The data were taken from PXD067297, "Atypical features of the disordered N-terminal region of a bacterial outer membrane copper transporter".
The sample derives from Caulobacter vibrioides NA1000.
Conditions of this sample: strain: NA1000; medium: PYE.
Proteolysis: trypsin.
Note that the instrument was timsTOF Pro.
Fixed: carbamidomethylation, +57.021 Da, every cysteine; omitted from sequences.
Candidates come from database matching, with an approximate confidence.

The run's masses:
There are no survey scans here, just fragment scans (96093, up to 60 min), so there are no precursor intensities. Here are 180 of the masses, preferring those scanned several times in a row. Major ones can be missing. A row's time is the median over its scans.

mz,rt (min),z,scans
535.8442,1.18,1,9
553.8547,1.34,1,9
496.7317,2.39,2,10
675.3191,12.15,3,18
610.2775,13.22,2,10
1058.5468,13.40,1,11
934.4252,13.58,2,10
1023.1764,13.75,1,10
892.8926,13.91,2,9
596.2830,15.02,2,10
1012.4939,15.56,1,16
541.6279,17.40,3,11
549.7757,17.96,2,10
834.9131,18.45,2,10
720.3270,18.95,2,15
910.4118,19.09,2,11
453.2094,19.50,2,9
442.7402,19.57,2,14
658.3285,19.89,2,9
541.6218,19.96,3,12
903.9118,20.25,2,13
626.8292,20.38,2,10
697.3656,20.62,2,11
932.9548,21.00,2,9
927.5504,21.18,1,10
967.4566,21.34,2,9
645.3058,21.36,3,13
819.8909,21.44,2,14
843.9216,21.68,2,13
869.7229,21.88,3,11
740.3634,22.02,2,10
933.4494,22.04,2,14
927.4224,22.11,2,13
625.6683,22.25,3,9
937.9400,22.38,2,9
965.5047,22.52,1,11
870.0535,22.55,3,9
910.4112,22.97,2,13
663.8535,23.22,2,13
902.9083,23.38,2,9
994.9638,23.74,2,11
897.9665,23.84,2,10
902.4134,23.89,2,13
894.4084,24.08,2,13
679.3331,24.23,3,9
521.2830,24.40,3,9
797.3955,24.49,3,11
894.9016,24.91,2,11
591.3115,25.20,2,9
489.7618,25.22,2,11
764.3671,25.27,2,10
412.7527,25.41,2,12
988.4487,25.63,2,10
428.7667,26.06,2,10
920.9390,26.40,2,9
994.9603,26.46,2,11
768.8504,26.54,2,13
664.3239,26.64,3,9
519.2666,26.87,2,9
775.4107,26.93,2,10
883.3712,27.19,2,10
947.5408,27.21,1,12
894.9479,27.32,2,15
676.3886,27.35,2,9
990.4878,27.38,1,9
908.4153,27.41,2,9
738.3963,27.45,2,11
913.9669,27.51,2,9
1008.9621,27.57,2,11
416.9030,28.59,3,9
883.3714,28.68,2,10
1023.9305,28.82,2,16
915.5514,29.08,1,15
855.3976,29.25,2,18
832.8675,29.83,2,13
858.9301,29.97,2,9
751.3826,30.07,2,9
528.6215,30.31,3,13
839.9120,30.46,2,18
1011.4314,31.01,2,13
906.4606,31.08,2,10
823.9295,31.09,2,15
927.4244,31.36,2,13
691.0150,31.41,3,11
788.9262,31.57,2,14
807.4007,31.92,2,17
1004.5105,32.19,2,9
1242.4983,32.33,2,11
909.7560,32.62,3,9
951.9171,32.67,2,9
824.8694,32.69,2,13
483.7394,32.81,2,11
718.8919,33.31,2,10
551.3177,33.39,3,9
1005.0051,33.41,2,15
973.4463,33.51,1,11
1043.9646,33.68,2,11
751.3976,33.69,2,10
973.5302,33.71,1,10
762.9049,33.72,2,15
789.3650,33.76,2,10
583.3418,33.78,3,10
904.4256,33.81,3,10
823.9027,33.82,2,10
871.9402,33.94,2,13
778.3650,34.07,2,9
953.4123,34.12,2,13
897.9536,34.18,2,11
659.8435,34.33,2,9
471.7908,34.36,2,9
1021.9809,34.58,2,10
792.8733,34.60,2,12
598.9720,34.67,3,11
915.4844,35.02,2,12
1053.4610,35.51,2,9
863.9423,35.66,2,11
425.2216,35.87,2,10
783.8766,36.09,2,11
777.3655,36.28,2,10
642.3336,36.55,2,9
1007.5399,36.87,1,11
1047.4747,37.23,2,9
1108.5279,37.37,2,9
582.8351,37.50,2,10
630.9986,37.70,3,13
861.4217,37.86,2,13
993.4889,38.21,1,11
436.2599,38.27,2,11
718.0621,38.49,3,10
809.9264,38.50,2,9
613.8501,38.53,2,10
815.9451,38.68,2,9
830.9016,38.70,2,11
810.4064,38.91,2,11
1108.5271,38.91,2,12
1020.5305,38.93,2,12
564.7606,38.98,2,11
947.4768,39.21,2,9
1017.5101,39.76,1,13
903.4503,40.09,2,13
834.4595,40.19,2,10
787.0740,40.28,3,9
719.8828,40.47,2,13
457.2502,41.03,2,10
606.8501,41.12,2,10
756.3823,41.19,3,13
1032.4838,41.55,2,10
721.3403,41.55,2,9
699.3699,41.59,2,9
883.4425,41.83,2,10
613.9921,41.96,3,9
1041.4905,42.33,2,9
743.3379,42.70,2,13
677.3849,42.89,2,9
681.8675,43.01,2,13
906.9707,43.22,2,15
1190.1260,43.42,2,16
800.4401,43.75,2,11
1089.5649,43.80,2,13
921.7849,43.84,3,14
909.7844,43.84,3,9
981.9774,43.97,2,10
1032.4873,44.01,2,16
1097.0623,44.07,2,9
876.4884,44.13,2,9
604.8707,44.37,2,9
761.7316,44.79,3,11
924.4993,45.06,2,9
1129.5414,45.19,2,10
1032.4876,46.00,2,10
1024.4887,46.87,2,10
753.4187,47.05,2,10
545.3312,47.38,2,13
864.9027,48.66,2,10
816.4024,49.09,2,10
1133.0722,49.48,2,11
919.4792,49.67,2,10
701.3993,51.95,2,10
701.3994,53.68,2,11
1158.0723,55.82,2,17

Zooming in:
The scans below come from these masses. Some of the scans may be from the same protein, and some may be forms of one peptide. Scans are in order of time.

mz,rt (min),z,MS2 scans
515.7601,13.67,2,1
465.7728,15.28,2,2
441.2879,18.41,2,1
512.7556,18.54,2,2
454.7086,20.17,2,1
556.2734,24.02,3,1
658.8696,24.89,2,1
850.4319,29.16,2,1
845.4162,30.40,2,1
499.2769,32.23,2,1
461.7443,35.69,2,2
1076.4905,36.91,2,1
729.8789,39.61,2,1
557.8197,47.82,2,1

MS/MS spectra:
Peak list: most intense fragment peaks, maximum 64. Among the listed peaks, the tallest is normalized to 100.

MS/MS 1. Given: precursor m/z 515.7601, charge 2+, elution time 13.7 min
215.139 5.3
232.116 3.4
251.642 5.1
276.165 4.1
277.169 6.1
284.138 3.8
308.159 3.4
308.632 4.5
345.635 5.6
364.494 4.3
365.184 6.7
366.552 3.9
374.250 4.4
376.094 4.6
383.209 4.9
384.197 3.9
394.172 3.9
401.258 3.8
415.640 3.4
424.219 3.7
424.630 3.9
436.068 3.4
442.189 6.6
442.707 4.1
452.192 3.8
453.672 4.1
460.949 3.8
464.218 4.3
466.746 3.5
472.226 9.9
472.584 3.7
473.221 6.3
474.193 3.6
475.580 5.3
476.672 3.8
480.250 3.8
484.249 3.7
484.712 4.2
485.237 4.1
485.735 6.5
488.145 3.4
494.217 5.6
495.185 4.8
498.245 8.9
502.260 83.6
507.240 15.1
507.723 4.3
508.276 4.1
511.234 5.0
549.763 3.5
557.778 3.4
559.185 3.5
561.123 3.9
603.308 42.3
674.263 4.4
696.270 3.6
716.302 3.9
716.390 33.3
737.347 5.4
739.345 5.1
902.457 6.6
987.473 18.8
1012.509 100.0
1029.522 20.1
Interpretation: QGEITPETR
Confidence in the match: 99%
Protein: DadA-related amino acid oxidase (CCNA_02414, A0A0H3C908)
Fragment annotation: 276.17 y2, 502.26 y4, 603.31 y5, 716.39 y6, 902.46 y8, 484.25 y4-H2O, 485.24 y4-NH3, 737.35 b7-H2O

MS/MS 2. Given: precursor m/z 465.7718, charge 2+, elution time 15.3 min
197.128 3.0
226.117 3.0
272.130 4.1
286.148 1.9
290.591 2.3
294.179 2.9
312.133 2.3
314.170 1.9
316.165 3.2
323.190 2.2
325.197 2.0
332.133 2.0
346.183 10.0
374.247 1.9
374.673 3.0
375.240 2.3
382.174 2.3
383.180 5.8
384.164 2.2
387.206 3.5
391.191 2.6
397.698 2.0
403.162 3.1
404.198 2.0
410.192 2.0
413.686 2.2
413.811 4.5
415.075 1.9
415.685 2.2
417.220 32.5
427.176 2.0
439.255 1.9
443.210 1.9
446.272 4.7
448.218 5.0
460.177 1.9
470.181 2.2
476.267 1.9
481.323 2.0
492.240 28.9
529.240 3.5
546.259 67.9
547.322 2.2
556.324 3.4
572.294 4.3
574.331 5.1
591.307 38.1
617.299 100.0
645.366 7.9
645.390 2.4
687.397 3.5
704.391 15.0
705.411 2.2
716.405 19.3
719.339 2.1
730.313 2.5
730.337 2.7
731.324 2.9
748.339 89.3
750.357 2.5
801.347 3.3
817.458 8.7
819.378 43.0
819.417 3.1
Interpretation: LTAAQATVR
Confidence in the match: 90%
Protein: Myo-inositol catabolism protein IolD (iolD, A0A0H3C735)
Fragment annotation: 375.24 y3, 446.27 y4, 574.33 y5, 645.37 y6, 323.19 y6(2+), 716.41 y7, 817.46 y8, 556.32 y5-H2O, 197.13 b2-H2O
Apparently also in the isolation window: LAMAEAGNR [z=2] - 346.18 y3, 387.21 b4, 417.22 y4, 546.26 y5, 617.30 y6, 748.34 y7, 819.38 y8

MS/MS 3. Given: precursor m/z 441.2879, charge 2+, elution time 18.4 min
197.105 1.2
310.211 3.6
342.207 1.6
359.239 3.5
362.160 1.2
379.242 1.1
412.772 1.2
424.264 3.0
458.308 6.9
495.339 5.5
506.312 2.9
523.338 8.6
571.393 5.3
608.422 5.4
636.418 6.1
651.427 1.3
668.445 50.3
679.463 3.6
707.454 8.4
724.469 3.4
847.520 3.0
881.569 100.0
Interpretation: GRPLVLAR
Confidence in the match: 99%
Protein: Acyl-CoA thioesterase II (CCNA_02557, A0A0H3CCF3)
Fragment annotation: 359.24 y3, 458.31 y4, 571.39 y5, 668.45 y6, 412.77 y7(2+), 424.26 b4, 523.34 b5, 636.42 b6, 707.45 b7, 342.21 y3-NH3, 651.43 y6-NH3, 197.11 b2-NH3, 506.31 b5-NH3, 495.34 a5, 608.42 a6, 679.46 a7, 881.57 precursor, 310.21 int. PLV

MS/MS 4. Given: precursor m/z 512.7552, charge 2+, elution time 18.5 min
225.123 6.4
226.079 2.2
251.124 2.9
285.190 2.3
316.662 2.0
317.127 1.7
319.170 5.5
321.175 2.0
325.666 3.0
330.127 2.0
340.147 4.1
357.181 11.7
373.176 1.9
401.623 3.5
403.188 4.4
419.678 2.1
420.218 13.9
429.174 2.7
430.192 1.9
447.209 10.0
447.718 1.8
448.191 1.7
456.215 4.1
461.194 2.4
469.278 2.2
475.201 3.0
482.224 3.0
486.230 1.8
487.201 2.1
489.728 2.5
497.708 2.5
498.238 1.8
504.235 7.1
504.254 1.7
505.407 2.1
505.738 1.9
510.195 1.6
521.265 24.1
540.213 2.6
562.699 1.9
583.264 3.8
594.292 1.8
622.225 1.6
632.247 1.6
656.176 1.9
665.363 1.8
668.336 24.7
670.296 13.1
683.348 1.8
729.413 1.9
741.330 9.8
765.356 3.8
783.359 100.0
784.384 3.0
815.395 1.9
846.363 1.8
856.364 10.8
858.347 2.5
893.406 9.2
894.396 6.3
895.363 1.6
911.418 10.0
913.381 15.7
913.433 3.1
Interpretation: LQDFTTGSR
Confidence in the match: 99%
Protein: Myo-inositol catabolism protein IolD (iolD, A0A0H3C735)
Fragment annotation: 319.17 y3, 420.22 y4, 521.27 y5, 668.34 y6, 783.36 y7, 911.42 y8, 456.22 y8(2+), 357.18 b3, 403.19 y4-NH3, 325.67 y6-H2O(2+), 765.36 y7-H2O, 893.41 y8-H2O, 894.40 y8-NH3, 447.21 y8-H2O(2+), 225.12 b2-NH3, 340.15 b3-NH3, 486.23 b4-H2O, 504.24 precursor-NH3(2+)

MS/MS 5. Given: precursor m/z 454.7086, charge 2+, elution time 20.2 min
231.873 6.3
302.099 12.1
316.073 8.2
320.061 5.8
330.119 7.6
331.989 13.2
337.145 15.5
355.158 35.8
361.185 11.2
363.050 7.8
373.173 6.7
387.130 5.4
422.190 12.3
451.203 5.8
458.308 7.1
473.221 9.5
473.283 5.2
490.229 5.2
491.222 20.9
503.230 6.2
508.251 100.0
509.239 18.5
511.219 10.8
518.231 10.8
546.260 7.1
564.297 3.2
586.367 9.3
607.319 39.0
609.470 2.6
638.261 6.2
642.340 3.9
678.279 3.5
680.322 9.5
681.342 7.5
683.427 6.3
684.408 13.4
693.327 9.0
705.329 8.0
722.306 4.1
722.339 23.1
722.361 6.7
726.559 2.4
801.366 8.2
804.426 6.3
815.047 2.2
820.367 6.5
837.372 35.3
Interpretation: ADDVFADR
Confidence in the match: 99%
Protein: Sensor protein FixL (fixL, A0A0H3C7U2)
Fragment annotation: 361.19 y3, 508.25 y4, 607.32 y5, 722.34 y6, 837.37 y7, 302.10 b3, 491.22 y4-NH3, 705.33 y6-NH3

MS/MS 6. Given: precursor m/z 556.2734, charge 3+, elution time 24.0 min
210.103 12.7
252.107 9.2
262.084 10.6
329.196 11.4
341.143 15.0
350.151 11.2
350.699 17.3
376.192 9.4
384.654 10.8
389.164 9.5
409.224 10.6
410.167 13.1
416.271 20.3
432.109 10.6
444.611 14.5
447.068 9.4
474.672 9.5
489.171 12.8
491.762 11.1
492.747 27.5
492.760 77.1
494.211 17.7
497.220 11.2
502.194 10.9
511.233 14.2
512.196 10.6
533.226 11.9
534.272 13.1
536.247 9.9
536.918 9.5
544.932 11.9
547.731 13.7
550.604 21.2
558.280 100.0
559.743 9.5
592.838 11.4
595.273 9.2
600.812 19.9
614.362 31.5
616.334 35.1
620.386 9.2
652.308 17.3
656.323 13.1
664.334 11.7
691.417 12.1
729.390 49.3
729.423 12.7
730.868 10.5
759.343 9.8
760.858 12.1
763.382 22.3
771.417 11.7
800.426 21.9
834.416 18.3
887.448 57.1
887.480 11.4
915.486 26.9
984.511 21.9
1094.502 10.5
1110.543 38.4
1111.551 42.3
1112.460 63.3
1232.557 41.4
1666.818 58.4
Interpretation: AHNEQGMAHAAIAFAK
Confidence in the match: 90%
Protein: Myo-inositol catabolism protein IolD (iolD, A0A0H3C735)
Fragment annotation: 620.39 y6, 691.42 y7, 384.65 b7(2+), 559.74 b11(2+), 760.86 b15(2+), 664.33 y13-NH3(2+), 550.60 precursor-NH3(3+), 1666.82 precursor

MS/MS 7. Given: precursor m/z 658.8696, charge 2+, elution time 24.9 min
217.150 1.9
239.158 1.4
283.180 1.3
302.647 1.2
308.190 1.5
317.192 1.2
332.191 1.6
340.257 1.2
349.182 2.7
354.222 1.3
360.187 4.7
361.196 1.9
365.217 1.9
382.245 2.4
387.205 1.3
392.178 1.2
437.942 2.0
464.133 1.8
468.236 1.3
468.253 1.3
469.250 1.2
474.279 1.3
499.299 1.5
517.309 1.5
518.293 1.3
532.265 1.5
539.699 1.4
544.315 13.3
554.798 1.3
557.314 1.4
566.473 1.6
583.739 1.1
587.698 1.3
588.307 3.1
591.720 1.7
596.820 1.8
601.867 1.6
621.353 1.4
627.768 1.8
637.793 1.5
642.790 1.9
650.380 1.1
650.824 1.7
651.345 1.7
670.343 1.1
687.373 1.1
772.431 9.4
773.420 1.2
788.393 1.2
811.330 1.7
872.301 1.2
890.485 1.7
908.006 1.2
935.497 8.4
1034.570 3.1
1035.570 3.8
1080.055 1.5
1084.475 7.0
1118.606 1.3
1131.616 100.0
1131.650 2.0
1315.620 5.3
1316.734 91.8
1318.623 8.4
Interpretation: GKPVYLDVQAAR
Confidence in the match: 99%
Protein: Uncharacterized protein (CCNA_01260, A0A0H3C639)
Fragment annotation: 317.19 y3, 544.32 y5, 772.43 y7, 935.50 y8, 468.25 y8(2+), 1034.57 y9, 1131.62 y10, 283.18 b3, 382.25 b4, 773.42 b7, 557.31 y10-H2O(2+), 621.35 y11-H2O(2+), 365.22 b4-NH3, 1316.73 precursor, 588.31 int. PVYLD, 687.37 int. PVYLDV, 1035.57 y9+i

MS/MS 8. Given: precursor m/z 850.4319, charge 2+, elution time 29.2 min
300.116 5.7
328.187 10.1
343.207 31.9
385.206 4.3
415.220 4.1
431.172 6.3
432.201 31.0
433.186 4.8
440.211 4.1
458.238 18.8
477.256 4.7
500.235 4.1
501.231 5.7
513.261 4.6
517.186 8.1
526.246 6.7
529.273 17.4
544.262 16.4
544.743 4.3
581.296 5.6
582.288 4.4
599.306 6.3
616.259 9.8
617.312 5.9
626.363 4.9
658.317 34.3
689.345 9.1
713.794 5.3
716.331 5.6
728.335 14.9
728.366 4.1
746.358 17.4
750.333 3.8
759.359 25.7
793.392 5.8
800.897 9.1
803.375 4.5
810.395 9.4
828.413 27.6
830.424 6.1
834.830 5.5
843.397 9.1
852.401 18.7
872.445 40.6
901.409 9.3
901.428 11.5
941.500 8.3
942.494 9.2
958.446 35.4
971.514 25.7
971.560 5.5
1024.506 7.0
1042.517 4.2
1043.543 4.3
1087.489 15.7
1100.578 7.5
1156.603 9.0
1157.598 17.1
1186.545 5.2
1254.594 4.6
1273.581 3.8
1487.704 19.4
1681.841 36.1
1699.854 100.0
Interpretation: VIDSEGQVITEADPAR
Confidence in the match: 99%
Protein: Cell division protein FtsQ (ftsQ, B8H082)
Fragment annotation: 343.21 y3, 458.24 y4, 529.27 y5, 658.32 y6, 759.36 y7, 872.45 y8, 971.51 y9, 1156.60 y11, 1487.70 y14, 800.90 y15(2+), 328.19 b3, 415.22 b4, 544.26 b5, 828.41 b8, 941.50 b9, 477.26 y9-H2O(2+), 526.25 b5-H2O, 810.40 b8-H2O, 1699.85 precursor

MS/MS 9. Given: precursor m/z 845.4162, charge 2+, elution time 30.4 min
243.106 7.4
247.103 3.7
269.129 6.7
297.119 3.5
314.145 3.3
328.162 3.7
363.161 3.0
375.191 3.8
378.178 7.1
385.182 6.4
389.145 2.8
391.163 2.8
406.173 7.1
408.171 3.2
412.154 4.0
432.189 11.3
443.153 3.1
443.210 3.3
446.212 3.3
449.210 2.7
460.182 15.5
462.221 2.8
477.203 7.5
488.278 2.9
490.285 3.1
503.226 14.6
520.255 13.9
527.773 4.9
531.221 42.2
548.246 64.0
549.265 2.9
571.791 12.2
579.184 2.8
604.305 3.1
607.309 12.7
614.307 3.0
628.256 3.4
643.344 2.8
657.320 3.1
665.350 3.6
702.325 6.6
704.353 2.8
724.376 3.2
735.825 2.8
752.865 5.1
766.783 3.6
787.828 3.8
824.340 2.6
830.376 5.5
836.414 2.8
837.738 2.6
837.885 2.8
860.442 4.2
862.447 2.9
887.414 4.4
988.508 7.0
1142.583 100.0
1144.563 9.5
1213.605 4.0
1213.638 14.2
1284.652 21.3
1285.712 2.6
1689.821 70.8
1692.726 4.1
Interpretation: NAGYAAPGQGSLDLEAR
Confidence in the match: 99%
Protein: Uncharacterized protein (CCNA_01260, A0A0H3C639)
Fragment annotation: 375.19 y3, 488.28 y4, 860.44 y8, 988.51 y9, 1142.58 y11, 571.79 y11(2+), 1213.61 y12, 607.31 y12(2+), 1284.65 y13, 724.38 y14(2+), 752.87 y15(2+), 243.11 b3, 406.17 b4, 477.20 b5, 548.25 b6, 702.33 b8, 830.38 b9, 887.41 b10, 389.15 b4-NH3, 460.18 b5-NH3, 531.22 b6-NH3, 378.18 a4, 449.21 a5, 836.41 precursor-H2O(2+), 1689.82 precursor

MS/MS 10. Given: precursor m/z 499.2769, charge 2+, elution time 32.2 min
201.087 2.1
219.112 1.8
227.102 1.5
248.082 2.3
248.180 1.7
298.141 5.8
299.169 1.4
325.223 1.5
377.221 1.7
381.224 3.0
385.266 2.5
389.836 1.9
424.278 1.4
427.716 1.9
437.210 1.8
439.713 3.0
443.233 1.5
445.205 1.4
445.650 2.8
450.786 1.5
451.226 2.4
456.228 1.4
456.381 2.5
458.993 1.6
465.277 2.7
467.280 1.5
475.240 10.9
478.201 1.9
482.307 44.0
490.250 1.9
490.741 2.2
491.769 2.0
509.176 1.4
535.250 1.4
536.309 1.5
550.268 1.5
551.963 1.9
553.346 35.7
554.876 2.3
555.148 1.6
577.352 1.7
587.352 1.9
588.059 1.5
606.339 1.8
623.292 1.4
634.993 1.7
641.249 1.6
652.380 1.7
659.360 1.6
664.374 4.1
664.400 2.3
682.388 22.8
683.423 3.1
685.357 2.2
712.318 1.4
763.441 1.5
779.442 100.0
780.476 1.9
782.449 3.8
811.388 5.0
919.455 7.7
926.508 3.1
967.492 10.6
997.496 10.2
Interpretation: AFPEAPPLR
Confidence in the match: 99%
Protein: Acyl-CoA thioesterase II (CCNA_02557, A0A0H3CCF3)
Fragment annotation: 482.31 y4, 553.35 y5, 682.39 y6, 779.44 y7, 926.51 y8, 219.11 b2, 445.21 b4, 465.28 y4-NH3, 664.37 y6-H2O, 201.09 int. EA, 227.10 int. PE, 298.14 int. PEA

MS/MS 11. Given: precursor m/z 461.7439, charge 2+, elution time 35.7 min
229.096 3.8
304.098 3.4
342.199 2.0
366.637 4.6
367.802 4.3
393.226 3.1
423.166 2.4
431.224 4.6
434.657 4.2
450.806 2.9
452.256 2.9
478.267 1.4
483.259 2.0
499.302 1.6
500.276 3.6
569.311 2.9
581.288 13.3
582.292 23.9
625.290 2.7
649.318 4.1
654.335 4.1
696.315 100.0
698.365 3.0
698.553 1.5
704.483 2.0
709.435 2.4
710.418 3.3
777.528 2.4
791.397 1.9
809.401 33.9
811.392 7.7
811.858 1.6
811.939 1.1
Interpretation: ILDMGFAR
Confidence in the match: 99%
Protein: Cell division protein FtsQ (ftsQ, B8H082)
Fragment annotation: 393.23 y3, 581.29 y5, 696.32 y6, 809.40 y7, 342.20 b3, 791.40 y7-H2O, 304.10 int. DMG

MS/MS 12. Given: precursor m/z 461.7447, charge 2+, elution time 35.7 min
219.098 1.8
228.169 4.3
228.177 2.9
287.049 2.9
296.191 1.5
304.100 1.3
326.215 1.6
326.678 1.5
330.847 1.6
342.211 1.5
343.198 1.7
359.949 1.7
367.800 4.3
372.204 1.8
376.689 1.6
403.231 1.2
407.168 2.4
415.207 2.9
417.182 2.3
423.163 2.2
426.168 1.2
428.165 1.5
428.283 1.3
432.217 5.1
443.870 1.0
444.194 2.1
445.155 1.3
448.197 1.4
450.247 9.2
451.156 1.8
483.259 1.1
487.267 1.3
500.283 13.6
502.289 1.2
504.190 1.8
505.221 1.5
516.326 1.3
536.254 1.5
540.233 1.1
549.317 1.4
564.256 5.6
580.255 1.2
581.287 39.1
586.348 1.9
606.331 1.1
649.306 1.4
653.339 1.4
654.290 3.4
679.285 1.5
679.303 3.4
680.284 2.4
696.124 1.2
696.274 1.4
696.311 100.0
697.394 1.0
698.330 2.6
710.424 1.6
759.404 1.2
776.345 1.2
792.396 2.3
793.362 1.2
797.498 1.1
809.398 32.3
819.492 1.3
The same precursor as scan 11 and at about the same time. Recurring here: that scan's y5, y6 and y7.
Interpretation: ILDMGFAR
Confidence in the match: 99%
Protein: Cell division protein FtsQ (ftsQ, B8H082)
Fragment annotation: 450.25 y4, 581.29 y5, 696.31 y6, 809.40 y7, 564.26 y5-NH3, 679.29 y6-NH3, 417.18 int. LDMG

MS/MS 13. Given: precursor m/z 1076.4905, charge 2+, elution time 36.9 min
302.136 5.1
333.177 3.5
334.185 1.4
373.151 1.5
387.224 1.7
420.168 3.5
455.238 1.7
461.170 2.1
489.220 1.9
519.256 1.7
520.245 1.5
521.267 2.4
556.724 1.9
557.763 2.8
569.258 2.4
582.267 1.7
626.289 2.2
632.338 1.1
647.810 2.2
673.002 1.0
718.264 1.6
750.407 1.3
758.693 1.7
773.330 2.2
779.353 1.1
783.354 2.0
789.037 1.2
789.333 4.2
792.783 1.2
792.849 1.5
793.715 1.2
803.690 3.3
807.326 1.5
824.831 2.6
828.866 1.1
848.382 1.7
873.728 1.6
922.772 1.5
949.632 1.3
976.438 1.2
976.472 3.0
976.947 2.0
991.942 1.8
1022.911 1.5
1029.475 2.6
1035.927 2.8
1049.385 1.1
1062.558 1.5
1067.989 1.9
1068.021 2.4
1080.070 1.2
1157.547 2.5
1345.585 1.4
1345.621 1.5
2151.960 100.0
Interpretation: AETIGDGYSTQEMHLWDAK
Confidence in the match: 99%
Protein: Acyl-CoA thioesterase II (CCNA_02557, A0A0H3CCF3)
Fragment annotation: 333.18 y3, 519.26 y4, 632.34 y5, 1029.48 y8, 1157.55 y9, 1345.62 y11, 783.35 y13(2+), 976.44 y17(2+), 302.14 b3, 569.26 b6-H2O, 626.29 b7-H2O, 789.33 b8-H2O, 1067.99 precursor-NH3(2+), 2151.96 precursor, 976.95 y17(2+)+i

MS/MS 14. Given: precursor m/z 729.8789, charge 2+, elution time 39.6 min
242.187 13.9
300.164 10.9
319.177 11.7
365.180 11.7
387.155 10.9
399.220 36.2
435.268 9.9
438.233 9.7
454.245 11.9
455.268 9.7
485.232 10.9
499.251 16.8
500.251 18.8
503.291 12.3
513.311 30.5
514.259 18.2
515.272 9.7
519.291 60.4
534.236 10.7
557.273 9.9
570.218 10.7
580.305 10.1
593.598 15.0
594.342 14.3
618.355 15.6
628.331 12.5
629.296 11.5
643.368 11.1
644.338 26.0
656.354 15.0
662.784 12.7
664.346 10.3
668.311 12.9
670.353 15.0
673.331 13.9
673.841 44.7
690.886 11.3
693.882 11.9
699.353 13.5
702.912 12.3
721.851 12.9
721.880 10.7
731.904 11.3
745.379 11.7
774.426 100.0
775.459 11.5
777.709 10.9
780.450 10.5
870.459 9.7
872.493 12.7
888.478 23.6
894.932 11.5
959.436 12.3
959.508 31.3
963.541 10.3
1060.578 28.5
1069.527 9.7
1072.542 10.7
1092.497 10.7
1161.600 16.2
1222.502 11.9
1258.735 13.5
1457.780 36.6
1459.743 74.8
Interpretation: IWAEANPGGGALFR
Confidence in the match: 90%
Protein: Sensor protein FixL (fixL, A0A0H3C7U2)
Fragment annotation: 435.27 y3, 774.43 y8, 888.48 y9, 959.51 y10, 580.31 y12(2+), 673.33 y13(2+), 500.25 b4, 668.31 b6-NH3

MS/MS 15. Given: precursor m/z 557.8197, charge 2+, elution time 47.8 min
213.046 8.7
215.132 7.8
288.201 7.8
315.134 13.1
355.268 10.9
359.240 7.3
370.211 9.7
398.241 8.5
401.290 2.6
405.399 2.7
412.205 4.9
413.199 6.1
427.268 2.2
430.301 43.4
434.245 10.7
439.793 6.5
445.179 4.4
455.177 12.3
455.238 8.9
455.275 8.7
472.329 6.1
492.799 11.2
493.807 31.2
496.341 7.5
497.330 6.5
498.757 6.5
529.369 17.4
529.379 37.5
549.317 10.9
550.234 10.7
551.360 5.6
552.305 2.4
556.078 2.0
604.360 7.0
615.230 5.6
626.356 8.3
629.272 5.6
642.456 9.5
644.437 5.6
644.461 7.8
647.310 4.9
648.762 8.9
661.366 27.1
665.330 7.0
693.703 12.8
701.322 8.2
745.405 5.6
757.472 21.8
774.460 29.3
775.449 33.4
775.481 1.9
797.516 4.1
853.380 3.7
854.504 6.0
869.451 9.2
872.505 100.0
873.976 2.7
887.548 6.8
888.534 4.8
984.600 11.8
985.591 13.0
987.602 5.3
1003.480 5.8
Interpretation: ELDDLVGLIK
Confidence in the match: 99%
Protein: Myo-inositol catabolism protein IolD (iolD, A0A0H3C735)
Fragment annotation: 430.30 y4, 529.37 y5, 642.46 y6, 757.47 y7, 872.51 y8, 985.59 y9, 355.27 y3-H2O, 455.18 b4-H2O

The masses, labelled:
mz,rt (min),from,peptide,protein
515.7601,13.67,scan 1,QGEITPETR,DadA-related amino acid oxidase (A0A0H3C908)
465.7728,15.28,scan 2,LTAAQATVR,iolD
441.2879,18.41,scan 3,GRPLVLAR,Acyl-CoA thioesterase II (A0A0H3CCF3)
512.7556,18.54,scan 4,LQDFTTGSR,iolD
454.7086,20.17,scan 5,ADDVFADR,fixL
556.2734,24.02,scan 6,AHNEQGMAHAAIAFAK,iolD
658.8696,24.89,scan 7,GKPVYLDVQAAR,Uncharacterized protein (A0A0H3C639)
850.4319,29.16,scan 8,VIDSEGQVITEADPAR,ftsQ
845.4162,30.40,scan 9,NAGYAAPGQGSLDLEAR,Uncharacterized protein (A0A0H3C639)
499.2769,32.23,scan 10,AFPEAPPLR,Acyl-CoA thioesterase II (A0A0H3CCF3)
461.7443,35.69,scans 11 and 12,ILDMGFAR,ftsQ
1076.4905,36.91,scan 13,AETIGDGYSTQEMHLWDAK,Acyl-CoA thioesterase II (A0A0H3CCF3)
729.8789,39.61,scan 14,IWAEANPGGGALFR,fixL
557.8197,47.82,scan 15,ELDDLVGLIK,iolD

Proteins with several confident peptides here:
- Scans 2, 4, 6 and 15: 4 peptides of Myo-inositol catabolism protein IolD (iolD, A0A0H3C735). These scans cover residues 6-14, 62-77, 218-227 and 306-314 of its 614 residues.
- Scans 3, 10 and 13: 3 peptides of Acyl-CoA thioesterase II (CCNA_02557, A0A0H3CCF3). These scans cover residues 48-56 and 229-255 of its 262 residues.
- Scans 5 and 14: 2 peptides of Sensor protein FixL (fixL, A0A0H3C7U2). These scans cover residues 368-375 and 464-477 of its 495 residues.
- Scans 7 and 9: 2 peptides of Uncharacterized protein (CCNA_01260, A0A0H3C639). These scans cover residues 124-140 and 151-162 of its 249 residues.
- Scans 8, 11 and 12: 2 peptides of Cell division protein FtsQ (ftsQ, B8H082). These scans cover residues 176-191 and 268-275 of its 302 residues.